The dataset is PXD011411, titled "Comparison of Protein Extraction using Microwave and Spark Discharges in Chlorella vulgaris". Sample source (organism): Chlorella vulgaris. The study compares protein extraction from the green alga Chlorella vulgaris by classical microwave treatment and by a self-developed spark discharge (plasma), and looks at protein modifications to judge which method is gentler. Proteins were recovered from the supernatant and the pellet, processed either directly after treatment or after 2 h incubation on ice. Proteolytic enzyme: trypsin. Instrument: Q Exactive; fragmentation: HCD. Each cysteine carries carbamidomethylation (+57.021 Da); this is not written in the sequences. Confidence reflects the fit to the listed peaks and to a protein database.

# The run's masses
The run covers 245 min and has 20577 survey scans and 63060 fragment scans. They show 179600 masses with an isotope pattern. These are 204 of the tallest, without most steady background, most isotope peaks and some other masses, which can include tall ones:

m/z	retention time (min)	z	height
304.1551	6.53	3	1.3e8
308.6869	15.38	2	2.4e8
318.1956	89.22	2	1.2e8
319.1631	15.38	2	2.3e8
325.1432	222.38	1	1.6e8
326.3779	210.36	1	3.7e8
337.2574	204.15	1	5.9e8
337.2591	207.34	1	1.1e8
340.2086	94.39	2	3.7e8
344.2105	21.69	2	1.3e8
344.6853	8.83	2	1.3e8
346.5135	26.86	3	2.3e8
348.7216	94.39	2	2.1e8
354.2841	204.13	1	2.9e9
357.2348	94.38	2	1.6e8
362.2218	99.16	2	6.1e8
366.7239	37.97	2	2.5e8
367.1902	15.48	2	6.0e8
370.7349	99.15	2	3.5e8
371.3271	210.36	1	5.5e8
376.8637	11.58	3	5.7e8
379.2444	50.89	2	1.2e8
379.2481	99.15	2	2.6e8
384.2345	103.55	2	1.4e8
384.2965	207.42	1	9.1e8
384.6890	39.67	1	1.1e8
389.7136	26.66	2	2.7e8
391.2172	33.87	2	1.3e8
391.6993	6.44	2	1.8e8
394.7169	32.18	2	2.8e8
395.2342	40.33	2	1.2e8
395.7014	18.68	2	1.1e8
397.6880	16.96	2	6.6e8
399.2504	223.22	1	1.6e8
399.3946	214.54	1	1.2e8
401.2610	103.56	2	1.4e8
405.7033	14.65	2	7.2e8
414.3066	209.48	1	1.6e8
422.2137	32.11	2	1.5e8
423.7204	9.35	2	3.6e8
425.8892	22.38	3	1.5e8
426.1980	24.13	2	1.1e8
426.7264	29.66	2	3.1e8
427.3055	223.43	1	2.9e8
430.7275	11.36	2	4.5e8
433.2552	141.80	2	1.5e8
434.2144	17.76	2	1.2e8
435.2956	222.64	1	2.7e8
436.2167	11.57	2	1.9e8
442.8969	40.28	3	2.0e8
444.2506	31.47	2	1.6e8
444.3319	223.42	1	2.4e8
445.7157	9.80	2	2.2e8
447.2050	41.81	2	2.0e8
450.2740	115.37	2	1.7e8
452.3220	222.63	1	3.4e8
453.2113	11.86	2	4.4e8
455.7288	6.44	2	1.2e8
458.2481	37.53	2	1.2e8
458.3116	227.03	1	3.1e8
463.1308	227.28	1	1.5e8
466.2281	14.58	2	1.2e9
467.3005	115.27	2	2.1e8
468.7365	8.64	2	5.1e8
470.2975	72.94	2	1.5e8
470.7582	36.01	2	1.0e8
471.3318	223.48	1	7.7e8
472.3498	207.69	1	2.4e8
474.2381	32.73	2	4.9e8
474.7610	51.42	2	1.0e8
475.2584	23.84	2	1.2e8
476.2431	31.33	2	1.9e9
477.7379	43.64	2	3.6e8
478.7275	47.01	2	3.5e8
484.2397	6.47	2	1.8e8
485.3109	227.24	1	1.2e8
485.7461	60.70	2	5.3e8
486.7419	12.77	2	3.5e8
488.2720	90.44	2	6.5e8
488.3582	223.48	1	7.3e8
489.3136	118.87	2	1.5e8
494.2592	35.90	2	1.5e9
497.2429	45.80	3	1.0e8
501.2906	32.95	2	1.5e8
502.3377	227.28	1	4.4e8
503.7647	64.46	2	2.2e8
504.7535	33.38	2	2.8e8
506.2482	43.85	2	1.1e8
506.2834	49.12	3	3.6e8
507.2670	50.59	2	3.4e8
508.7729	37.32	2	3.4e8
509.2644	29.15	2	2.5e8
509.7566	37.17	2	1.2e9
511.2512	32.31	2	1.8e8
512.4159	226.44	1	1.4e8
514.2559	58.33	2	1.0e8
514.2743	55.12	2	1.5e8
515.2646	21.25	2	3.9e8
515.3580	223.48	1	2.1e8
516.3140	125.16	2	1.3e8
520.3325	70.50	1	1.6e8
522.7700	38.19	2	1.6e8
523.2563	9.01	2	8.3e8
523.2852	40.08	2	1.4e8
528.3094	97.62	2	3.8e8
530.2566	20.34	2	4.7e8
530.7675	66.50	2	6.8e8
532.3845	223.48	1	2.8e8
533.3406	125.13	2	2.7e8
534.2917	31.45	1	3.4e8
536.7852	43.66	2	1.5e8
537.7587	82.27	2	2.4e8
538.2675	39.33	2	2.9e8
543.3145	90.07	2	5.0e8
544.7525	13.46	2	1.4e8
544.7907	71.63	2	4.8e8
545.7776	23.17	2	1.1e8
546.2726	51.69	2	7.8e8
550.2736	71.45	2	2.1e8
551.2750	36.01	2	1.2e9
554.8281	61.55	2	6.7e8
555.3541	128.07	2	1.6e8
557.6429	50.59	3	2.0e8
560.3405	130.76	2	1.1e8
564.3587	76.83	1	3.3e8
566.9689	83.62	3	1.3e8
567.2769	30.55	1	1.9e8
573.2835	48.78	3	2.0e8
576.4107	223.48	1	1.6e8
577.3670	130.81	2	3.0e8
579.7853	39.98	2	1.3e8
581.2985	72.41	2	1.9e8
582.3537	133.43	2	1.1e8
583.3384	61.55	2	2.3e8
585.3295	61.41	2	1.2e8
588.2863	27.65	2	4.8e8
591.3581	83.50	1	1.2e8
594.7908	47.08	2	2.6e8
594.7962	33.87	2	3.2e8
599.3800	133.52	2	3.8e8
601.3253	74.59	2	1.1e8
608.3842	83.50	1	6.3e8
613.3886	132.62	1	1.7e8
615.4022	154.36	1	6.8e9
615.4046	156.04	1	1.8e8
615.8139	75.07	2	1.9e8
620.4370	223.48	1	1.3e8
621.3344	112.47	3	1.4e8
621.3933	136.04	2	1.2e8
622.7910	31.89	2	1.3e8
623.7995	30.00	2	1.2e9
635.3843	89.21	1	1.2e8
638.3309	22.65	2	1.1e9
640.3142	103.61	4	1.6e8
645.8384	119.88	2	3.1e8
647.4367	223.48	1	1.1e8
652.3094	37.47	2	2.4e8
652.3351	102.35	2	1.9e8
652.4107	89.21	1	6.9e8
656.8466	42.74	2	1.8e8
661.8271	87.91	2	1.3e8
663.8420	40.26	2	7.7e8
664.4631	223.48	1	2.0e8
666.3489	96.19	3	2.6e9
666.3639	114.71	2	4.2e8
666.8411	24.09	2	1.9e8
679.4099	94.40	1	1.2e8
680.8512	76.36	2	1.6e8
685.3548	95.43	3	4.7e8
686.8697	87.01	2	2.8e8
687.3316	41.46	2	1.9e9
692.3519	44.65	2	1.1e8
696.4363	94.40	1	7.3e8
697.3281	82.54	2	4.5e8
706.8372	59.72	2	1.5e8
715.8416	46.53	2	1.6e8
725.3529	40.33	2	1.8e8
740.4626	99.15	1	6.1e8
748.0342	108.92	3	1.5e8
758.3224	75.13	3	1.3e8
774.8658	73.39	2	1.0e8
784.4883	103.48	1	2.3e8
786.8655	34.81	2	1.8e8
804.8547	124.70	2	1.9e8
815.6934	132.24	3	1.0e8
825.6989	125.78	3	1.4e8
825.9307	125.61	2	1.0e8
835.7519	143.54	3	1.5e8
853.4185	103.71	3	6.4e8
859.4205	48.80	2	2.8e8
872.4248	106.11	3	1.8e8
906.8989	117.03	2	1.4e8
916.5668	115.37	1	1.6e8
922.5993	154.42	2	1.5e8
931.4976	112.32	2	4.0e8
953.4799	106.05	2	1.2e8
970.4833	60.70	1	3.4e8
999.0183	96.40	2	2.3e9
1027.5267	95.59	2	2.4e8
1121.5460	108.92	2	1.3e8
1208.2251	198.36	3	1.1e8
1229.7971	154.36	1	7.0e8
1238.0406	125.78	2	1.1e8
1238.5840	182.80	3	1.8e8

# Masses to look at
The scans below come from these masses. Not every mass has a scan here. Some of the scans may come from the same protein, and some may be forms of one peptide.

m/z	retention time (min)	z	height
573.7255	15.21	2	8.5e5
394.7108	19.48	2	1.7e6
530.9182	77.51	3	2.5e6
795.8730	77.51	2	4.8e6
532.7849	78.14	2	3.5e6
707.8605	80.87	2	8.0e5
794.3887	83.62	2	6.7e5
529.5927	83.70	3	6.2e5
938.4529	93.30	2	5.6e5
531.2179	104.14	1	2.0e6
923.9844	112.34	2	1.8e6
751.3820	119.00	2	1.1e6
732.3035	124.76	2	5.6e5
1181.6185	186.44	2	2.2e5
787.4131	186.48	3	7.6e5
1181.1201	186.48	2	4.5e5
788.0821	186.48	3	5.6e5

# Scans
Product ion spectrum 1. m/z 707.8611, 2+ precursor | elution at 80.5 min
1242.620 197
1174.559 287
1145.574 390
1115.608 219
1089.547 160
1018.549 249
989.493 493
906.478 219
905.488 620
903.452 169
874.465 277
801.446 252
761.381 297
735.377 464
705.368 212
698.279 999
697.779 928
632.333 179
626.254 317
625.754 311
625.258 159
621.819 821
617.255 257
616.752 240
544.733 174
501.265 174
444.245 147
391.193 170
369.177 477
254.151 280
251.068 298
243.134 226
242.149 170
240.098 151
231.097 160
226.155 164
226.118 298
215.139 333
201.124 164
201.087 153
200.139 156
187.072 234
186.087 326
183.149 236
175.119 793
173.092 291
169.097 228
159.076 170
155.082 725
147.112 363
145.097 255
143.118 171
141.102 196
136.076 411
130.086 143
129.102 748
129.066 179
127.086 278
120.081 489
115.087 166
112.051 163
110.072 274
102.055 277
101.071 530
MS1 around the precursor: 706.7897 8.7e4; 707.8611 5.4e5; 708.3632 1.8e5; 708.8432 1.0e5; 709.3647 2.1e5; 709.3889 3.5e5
Proposed peptide: TAPGVDLEQITDR - 0.99
Source protein: CTLH domain-containing protein (D9Q98_002117, A0A9D4TVT8)
Peaks accounted for: y1 (175.119), y3 (391.193), y5 (632.333), y6 (761.381), y7 (874.465), y8 (989.493), y10 (1145.574), y11 (1242.620), y11^2 (621.819), b2 (173.092), b2-H2O (155.082), a2 (145.097), a3 (242.149), internal APG (226.118), internal PGV (254.151), internal PGVD (369.177), imm Q (101.071), imm E (102.055)

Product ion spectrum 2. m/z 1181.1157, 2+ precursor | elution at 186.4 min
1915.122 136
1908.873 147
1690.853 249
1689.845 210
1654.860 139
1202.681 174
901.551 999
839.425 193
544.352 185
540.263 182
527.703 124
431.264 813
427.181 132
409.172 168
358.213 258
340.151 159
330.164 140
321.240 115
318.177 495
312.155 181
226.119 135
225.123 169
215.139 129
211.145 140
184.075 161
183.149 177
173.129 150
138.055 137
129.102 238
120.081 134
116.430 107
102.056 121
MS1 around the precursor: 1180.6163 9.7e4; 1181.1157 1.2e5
Proposed peptide: ELDSLLSDDGLSDVPFLILGNK via the M+1 peak - 0.90
Source protein: Uncharacterized protein (D9Q98_006072, A0A9D4TX72)
Peaks accounted for: y3 (318.177), y4 (431.264), y5 (544.352), y8 (901.551), y11 (1202.681), y16 (1689.845), y1-H2O (129.102), b2-H2O (225.123), b3-H2O (340.151), b4-H2O (427.181), b5-H2O (540.263), a1 (102.056), a2 (215.139), a3 (330.164), internal DVP (312.155), internal PFL (358.213), imm F (120.081), y16 isotope (1690.853)

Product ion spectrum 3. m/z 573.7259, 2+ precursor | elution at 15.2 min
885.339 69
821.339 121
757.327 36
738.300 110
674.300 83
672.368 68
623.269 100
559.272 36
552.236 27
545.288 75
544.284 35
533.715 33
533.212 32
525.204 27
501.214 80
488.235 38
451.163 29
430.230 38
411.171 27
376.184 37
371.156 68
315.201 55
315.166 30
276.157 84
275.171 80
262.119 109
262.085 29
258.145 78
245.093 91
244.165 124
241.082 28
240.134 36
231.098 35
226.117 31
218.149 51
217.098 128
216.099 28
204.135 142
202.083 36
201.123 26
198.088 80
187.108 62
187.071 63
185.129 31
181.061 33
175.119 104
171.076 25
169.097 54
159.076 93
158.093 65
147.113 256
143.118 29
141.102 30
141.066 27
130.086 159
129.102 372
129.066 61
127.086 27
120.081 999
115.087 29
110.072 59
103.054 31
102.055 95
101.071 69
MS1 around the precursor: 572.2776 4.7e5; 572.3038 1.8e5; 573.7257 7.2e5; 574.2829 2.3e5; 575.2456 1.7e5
Proposed peptide: FNM[Oxidation]DAM[Oxidation]EEK - 0.99
Source protein: Arf-GAP domain-containing protein (D9Q98_001433, A0A9D4U1V5)
Peaks accounted for: y1 (147.113), y2 (276.157), y4 (552.236), y5 (623.269), y6 (738.300), y7 (885.339), b2 (262.119), y1-H2O (129.102), y1-NH3 (130.086), y2-H2O (258.145), y4-CH4SO (488.235), y5-CH4SO (559.272), y6-CH4SO (674.300), y7-CH4SO (821.339), b2-NH3 (245.093), imm E (102.055), imm F (120.081)

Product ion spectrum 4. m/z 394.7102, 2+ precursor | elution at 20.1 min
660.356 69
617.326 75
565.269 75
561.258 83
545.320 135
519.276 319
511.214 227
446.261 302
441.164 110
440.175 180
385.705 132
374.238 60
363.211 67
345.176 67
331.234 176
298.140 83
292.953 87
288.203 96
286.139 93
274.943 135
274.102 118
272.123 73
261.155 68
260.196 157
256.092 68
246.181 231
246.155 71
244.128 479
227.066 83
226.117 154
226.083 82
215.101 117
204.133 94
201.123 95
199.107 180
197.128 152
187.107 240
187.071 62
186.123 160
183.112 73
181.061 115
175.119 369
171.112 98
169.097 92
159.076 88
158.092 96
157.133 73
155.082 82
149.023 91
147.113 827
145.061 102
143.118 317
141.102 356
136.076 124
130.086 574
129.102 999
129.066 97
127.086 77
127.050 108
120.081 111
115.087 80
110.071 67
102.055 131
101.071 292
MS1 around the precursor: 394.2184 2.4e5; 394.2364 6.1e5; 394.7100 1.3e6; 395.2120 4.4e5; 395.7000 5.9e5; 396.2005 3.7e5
Proposed peptide: QDVDAIK - 0.99
Source protein: Arf-GAP domain-containing protein (D9Q98_001433, A0A9D4U1V5)
Peaks accounted for: y1 (147.113), y2 (260.196), y3 (331.234), y4 (446.261), y6 (660.356), y1-H2O (129.102), y1-NH3 (130.086), b2-H2O (226.083), b2-NH3 (227.066), b4-H2O (440.175), b4-NH3 (441.164), b5-H2O (511.214), a1 (101.071), precursor-H2O^2 (385.705), internal VDA (286.139)

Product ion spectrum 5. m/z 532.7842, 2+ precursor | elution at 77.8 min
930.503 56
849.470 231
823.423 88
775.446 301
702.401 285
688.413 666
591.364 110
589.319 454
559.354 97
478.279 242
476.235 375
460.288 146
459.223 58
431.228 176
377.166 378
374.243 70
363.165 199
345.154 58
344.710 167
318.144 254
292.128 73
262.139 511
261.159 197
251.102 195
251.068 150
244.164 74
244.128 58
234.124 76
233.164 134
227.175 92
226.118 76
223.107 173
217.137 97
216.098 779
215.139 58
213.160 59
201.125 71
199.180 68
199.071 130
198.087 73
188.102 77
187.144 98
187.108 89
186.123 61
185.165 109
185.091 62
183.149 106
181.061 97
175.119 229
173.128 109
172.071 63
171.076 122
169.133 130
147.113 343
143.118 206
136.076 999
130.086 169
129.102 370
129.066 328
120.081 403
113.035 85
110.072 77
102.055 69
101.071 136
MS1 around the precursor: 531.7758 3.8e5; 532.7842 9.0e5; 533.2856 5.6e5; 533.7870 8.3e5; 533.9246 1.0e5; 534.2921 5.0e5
Proposed peptide: TNFLIVDDK - 0.99
Source protein: V-type proton ATPase subunit F (D9Q98_008763, A0A9D4YUJ4)
Peaks accounted for: y1 (147.113), y2 (262.139), y3 (377.166), y4 (476.235), y5 (589.319), y6 (702.401), y7 (849.470), b2 (216.098), b3 (363.165), y1-H2O (129.102), y1-NH3 (130.086), y2-H2O (244.128), b2-H2O (198.087), b2-NH3 (199.071), b3-H2O (345.154), b4-NH3 (459.223), a2 (188.102), internal IV-CO (185.165), internal LI-CO (199.180), internal IV (213.160), internal LI (227.175), internal FL-CO (233.164), internal FL (261.159), internal FLI (374.243), imm F (120.081)

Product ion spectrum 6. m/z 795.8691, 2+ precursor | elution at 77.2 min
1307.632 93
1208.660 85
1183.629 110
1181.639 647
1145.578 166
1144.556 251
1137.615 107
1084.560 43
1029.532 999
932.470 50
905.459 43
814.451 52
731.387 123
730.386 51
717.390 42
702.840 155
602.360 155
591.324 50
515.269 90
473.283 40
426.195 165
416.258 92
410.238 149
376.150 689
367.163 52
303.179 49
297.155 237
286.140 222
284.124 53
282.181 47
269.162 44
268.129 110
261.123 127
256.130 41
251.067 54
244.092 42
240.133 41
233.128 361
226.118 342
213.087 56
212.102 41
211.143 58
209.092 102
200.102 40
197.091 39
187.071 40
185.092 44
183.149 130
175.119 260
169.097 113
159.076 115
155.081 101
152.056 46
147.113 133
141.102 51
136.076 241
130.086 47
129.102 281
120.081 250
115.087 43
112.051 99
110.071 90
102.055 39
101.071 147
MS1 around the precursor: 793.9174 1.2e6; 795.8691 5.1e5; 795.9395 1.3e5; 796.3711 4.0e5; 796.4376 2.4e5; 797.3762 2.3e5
Proposed peptide: DAPYDPSQDSVLQR - 0.90
Source protein: V-type proton ATPase subunit F (D9Q98_008763, A0A9D4YUJ4)
Peaks accounted for: y1 (175.119), y2 (303.179), y3 (416.258), y5 (602.360), y6 (717.390), y8 (932.470), y9 (1029.532), y9^2 (515.269), y10 (1144.556), y11 (1307.632), y12^2 (702.840), b2 (187.071), b3 (284.124), a2 (159.076), a3 (256.130), internal PYD (376.150), imm Q (101.071), imm Y (136.076)

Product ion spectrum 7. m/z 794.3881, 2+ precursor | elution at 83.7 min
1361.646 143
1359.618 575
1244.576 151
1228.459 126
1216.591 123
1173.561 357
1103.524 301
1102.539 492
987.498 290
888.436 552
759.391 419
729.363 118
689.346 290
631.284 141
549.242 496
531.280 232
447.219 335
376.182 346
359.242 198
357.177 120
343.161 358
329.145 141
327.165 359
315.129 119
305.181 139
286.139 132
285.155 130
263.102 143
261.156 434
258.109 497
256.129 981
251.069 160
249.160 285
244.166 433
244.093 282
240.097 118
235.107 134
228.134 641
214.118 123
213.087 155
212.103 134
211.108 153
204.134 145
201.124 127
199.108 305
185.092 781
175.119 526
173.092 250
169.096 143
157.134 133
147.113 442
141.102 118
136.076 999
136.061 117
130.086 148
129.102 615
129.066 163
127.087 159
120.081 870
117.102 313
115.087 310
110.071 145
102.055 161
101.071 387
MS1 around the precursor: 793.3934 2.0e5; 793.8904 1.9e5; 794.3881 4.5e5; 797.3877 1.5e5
Proposed peptide: VQDAADVEAEAEALR via the M+1 peak - 0.99
Source protein: Histone chaperone domain-containing protein (D9Q98_008842, A0A9D4TIR9)
Peaks accounted for: y1 (175.119), y3 (359.242), y7 (759.391), y8 (888.436), y9 (987.498), y10 (1102.539), y11 (1173.561), y13 (1359.618), b2 (228.134), b3 (343.161), b2-NH3 (211.108), internal DAA (258.109), internal ADV (286.139), internal QDA (315.129), internal AADV (357.177), imm Q (101.071), imm E (102.055)

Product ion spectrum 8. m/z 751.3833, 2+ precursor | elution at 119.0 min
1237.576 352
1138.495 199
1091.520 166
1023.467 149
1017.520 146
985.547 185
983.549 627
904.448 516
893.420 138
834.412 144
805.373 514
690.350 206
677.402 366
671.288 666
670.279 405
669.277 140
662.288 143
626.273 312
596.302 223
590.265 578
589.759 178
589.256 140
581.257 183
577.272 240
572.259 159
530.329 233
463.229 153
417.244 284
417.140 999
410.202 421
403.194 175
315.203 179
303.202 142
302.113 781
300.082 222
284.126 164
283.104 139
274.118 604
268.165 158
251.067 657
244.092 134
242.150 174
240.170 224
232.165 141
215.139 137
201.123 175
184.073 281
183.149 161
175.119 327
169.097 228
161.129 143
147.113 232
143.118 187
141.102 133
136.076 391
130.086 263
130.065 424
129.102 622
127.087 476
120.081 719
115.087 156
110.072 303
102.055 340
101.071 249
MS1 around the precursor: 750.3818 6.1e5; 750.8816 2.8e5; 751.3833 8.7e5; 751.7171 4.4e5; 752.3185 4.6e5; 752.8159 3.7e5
Proposed peptide: unknown

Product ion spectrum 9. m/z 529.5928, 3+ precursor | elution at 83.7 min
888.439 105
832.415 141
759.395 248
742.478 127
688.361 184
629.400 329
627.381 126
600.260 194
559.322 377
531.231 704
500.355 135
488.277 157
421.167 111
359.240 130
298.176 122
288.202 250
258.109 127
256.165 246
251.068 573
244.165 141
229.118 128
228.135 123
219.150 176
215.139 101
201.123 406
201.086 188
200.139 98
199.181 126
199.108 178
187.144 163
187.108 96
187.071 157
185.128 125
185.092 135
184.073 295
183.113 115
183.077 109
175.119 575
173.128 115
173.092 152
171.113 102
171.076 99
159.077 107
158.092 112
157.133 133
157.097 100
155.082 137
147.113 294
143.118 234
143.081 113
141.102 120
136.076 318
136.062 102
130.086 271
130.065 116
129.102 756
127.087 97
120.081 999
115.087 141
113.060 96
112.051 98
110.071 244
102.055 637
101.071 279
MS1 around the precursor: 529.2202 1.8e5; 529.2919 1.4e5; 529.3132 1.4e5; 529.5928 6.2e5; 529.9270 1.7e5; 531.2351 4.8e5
Proposed peptide: VQDAADVEAEAEALR - 0.99
Source protein: Histone chaperone domain-containing protein (D9Q98_008842, A0A9D4TIR9)
Peaks accounted for: y1 (175.119), y2 (288.202), y3 (359.240), y4 (488.277), y5 (559.322), y6 (688.361), y7 (759.395), y8 (888.439), b2 (228.135), b6 (600.260), y1-NH3 (158.092), a2 (200.139), imm Q (101.071), imm E (102.055)

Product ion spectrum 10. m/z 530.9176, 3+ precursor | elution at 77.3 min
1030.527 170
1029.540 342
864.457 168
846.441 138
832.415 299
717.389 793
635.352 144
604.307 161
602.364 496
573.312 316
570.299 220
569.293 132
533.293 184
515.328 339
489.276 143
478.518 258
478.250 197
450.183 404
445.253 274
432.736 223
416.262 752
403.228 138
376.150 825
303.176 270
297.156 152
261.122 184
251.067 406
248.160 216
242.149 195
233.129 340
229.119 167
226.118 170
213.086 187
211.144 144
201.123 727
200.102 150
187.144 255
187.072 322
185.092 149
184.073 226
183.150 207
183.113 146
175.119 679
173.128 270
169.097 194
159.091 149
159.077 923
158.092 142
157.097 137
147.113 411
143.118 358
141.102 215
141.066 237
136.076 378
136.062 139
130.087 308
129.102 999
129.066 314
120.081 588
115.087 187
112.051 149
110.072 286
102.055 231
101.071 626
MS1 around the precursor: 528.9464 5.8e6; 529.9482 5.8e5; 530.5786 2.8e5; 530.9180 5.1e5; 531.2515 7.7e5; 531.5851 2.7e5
Same neutral mass as scan 6, in a different charge state and at about the same time. Recurring here: scan 6's b2, y1, y2, y3, y5, y6 and y9.
Proposed peptide: DAPYDPSQDSVLQR - 0.99
Source protein: V-type proton ATPase subunit F (D9Q98_008763, A0A9D4YUJ4)
Peaks accounted for: y1 (175.119), y2 (303.176), y3 (416.262), y4 (515.328), y5 (602.364), y6 (717.389), y9 (1029.540), b2 (187.072), y1-NH3 (158.092), a2 (159.077), internal PYD (376.150), imm Q (101.071), imm Y (136.076)

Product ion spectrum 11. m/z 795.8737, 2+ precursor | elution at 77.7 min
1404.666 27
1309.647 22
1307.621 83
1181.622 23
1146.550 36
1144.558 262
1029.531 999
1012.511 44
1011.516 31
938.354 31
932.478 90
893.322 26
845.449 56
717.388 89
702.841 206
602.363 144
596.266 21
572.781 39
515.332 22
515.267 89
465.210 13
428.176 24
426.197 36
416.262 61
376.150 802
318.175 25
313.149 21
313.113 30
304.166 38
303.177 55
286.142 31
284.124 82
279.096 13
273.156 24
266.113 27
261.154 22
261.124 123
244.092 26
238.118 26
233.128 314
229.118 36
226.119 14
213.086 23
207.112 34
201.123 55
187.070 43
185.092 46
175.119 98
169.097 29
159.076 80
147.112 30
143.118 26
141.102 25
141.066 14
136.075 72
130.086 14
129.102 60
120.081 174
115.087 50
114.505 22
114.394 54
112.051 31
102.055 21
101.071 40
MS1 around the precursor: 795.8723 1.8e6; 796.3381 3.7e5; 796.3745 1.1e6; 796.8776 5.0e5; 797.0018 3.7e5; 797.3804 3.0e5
The same neutral mass as scan 10, in a different charge state and at about the same time. Shared peaks include that scan's b2, y1, y2, y3, y4, y5, y6 and y9.
Proposed peptide: DAPYDPSQDSVLQR - 0.99
Source protein: V-type proton ATPase subunit F (D9Q98_008763, A0A9D4YUJ4)
Peaks accounted for: y1 (175.119), y2 (303.177), y3 (416.262), y4 (515.332), y5 (602.363), y6 (717.388), y7 (845.449), y8 (932.478), y9 (1029.531), y9^2 (515.267), y10 (1144.558), y10^2 (572.781), y11 (1307.621), y12 (1404.666), y12^2 (702.841), b2 (187.070), b3 (284.124), y9-H2O (1011.516), y9-NH3 (1012.511), b3-H2O (266.113), a2 (159.076), internal AP-CO (141.102), internal AP (169.097), internal PS (185.092), internal DP (213.086), internal PY-CO (233.128), internal QD (244.092), internal PY (261.124), internal YD (279.096), internal PSQ (313.149), internal PYD (376.150), internal DPSQ (428.176), imm Q (101.071), imm Y (136.075)

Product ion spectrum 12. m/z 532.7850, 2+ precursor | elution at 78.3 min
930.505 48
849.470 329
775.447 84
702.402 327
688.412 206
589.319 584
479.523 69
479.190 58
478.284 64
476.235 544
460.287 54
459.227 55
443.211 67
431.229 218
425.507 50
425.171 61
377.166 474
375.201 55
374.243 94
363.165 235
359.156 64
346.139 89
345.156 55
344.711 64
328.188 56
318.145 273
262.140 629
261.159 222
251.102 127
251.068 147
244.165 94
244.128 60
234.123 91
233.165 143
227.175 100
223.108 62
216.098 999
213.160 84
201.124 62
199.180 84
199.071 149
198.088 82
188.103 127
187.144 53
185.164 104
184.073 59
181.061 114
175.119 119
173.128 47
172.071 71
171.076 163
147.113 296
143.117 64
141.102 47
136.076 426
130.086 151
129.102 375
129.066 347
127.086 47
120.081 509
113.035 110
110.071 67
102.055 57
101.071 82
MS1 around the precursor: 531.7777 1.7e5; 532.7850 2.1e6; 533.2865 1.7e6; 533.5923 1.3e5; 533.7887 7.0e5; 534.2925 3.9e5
Same precursor as scan 5. The peaks in common include that scan's b3, y1, y2, y3, y4, y5, y6 and y7.
Proposed peptide: TNFLIVDDK - 0.99
Source protein: V-type proton ATPase subunit F (D9Q98_008763, A0A9D4YUJ4)
Peaks accounted for: y1 (147.113), y2 (262.140), y3 (377.166), y4 (476.235), y5 (589.319), y6 (702.402), y7 (849.470), b2 (216.098), b3 (363.165), y1-H2O (129.102), y1-NH3 (130.086), y2-H2O (244.128), y3-H2O (359.156), b2-H2O (198.088), b2-NH3 (199.071), b3-H2O (345.156), b3-NH3 (346.139), b4-NH3 (459.227), a2 (188.103), internal IV-CO (185.164), internal LI-CO (199.180), internal IV (213.160), internal LI (227.175), internal FL-CO (233.165), internal FL (261.159), internal IVD (328.188), internal FLI (374.243), internal NFL (375.201), internal IVDD (443.211), imm F (120.081)

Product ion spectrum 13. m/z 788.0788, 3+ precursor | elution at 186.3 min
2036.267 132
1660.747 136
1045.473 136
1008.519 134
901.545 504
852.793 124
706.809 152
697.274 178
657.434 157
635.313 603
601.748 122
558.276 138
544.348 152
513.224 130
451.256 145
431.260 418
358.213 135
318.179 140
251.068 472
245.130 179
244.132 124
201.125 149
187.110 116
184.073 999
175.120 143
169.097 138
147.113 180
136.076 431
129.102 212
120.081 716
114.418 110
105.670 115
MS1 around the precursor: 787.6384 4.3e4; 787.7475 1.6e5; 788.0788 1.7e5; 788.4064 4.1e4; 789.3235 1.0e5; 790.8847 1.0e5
Proposed peptide: ELDSLLSDDGLSDVPFLILGNK via the M+2 peak - 0.90
Source protein: Uncharacterized protein (D9Q98_006072, A0A9D4TX72)
Peaks accounted for: y1 (147.113), y3 (318.179), y4 (431.260), y5 (544.348), y6 (657.434), y8 (901.545), b5 (558.276), b10 (1045.473), y1-H2O (129.102), y2-NH3 (244.132), internal PFL (358.213), imm F (120.081)

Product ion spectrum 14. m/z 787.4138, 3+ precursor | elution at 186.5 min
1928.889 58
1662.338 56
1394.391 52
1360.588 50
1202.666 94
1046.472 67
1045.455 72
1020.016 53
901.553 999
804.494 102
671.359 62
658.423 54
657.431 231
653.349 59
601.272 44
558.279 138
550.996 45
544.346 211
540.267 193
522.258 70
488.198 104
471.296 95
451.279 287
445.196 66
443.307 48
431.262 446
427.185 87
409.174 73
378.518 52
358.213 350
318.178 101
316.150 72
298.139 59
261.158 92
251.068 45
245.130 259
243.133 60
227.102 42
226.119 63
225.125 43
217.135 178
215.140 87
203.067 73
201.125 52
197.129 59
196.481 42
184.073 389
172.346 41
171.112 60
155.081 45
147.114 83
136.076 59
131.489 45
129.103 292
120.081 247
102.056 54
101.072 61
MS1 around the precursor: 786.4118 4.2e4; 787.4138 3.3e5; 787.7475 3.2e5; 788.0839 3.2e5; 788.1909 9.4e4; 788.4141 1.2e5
Proposed peptide: ELDSLLSDDGLSDVPFLILGNK - 0.99
Source protein: Uncharacterized protein (D9Q98_006072, A0A9D4TX72)
Peaks accounted for: y1 (147.114), y2 (261.158), y3 (318.178), y4 (431.262), y5 (544.346), y6 (657.431), y7 (804.494), y8 (901.553), y8^2 (451.279), y11 (1202.666), b2 (243.133), b4 (445.196), b5 (558.279), b6 (671.359), b10 (1045.455), b13 (1360.588), y1-H2O (129.103), b2-H2O (225.125), b4-H2O (427.185), b5-H2O (540.267), b6-H2O (653.349), a1 (102.056), a2 (215.140), internal GL (171.112), internal VP (197.129), internal SL (201.125), internal DS (203.067), internal PF-CO (217.135), internal PF (245.130), internal LDS-H2O (298.139), internal LDS (316.150), internal PFL (358.213), internal PFLI (471.296), imm F (120.081)

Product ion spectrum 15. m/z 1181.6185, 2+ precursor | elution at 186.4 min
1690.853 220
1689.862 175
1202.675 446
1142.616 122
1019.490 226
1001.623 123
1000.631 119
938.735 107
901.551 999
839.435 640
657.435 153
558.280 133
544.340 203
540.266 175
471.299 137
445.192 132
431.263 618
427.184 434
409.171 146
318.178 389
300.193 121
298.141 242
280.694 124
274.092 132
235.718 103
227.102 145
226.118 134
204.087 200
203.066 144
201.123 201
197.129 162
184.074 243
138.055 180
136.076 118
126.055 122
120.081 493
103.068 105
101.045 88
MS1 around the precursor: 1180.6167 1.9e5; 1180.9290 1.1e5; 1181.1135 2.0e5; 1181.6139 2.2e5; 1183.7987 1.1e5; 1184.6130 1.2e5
Proposed peptide: ELDSLLSDDGLSDVPFLILGNK via the M+2 peak - 0.90
Source protein: Uncharacterized protein (D9Q98_006072, A0A9D4TX72)
Peaks accounted for: y3 (318.178), y4 (431.263), y5 (544.340), y6 (657.435), y8 (901.551), y9 (1000.631), y11 (1202.675), y16 (1689.862), b4 (445.192), b5 (558.280), b4-H2O (427.184), b5-H2O (540.266), internal VP (197.129), internal SL (201.123), internal DS (203.066), internal PFLI (471.299), imm F (120.081), y16 isotope (1690.853)

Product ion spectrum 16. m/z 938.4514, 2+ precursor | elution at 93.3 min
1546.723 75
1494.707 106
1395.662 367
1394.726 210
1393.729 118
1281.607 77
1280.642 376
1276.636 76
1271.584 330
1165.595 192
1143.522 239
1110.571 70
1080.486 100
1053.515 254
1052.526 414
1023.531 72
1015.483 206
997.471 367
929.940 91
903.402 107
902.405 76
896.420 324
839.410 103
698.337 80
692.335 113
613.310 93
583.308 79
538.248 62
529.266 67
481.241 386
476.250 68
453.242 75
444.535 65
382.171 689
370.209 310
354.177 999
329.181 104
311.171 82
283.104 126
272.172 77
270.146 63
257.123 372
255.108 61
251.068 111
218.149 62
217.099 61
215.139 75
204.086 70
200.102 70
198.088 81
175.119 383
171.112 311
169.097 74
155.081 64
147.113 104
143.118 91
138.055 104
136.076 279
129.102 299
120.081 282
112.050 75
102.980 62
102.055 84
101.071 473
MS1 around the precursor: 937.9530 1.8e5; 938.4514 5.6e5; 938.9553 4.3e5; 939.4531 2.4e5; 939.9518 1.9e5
Proposed peptide: LSQFQGAGAISSDAYFGR via the M+1 peak - 0.75
Source protein: Arf-GAP domain-containing protein (D9Q98_001433, A0A9D4U1V5), if the peptide is right
Peaks accounted for: y1 (175.119), y5 (613.310), y8 (902.405), y9 (1015.483), y13 (1271.584), y15 (1546.723), b3 (329.181), b4 (476.250), y9-H2O (997.471), b3-H2O (311.171), internal AGA (200.102), internal QGA (257.123), imm Q (101.071), imm F (120.081), imm Y (136.076), y8 isotope (903.402)

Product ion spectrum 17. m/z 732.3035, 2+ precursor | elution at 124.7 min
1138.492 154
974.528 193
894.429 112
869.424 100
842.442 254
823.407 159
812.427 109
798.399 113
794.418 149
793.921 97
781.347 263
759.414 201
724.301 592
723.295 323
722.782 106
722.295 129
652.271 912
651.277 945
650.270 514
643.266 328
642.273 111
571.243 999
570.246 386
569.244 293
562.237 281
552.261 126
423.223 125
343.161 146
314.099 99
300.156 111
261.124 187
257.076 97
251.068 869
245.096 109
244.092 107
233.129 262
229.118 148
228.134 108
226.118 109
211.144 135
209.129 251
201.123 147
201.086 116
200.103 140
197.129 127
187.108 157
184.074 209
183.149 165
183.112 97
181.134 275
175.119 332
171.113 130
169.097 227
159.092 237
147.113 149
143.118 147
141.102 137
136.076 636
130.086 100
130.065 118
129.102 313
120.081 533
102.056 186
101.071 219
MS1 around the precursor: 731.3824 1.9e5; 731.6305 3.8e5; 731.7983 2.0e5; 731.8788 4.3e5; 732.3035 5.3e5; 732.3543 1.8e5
Proposed peptide: no reliable match

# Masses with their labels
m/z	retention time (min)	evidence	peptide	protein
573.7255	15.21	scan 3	FNM[Oxidation]DAM[Oxidation]EEK	Arf-GAP domain-containing protein (A0A9D4U1V5)
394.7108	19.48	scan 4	QDVDAIK	Arf-GAP domain-containing protein (A0A9D4U1V5)
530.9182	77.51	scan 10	DAPYDPSQDSVLQR	V-type proton ATPase subunit F (A0A9D4YUJ4)
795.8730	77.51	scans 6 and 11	DAPYDPSQDSVLQR	V-type proton ATPase subunit F (A0A9D4YUJ4)
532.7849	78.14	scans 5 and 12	TNFLIVDDK	V-type proton ATPase subunit F (A0A9D4YUJ4)
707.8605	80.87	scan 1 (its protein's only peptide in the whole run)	TAPGVDLEQITDR	CTLH domain-containing protein (A0A9D4TVT8) (rests on one peptide)
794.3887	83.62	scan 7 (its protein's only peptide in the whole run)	VQDAADVEAEAEALR via the M+1 peak	Histone chaperone domain-containing protein (A0A9D4TIR9) (rests on one peptide)
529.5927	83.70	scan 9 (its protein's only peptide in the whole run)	VQDAADVEAEAEALR	Histone chaperone domain-containing protein (A0A9D4TIR9) (rests on one peptide)
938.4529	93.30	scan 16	LSQFQGAGAISSDAYFGR via the M+1 peak (uncertain)	Arf-GAP domain-containing protein (A0A9D4U1V5), if the peptide is right
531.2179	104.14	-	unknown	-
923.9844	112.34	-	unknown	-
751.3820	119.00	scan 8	unknown	-
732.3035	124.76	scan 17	unknown	-
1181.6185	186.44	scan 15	ELDSLLSDDGLSDVPFLILGNK via the M+2 peak	Uncharacterized protein (A0A9D4TX72)
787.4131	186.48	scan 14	ELDSLLSDDGLSDVPFLILGNK	Uncharacterized protein (A0A9D4TX72)
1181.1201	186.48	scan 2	ELDSLLSDDGLSDVPFLILGNK via the M+1 peak	Uncharacterized protein (A0A9D4TX72)
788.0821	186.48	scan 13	ELDSLLSDDGLSDVPFLILGNK via the M+2 peak	Uncharacterized protein (A0A9D4TX72)

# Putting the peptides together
- Scans 3 and 4: 2 peptides of Arf-GAP domain-containing protein (D9Q98_001433, A0A9D4U1V5). These scans cover residues 280-288 and 438-444 of its 469 residues. Scan 16 may belong here too.
- Scans 5, 6, 10, 11 and 12: 2 peptides of V-type proton ATPase subunit F (D9Q98_008763, A0A9D4YUJ4). These scans cover residues 36-44 and 97-110 of its 118 residues.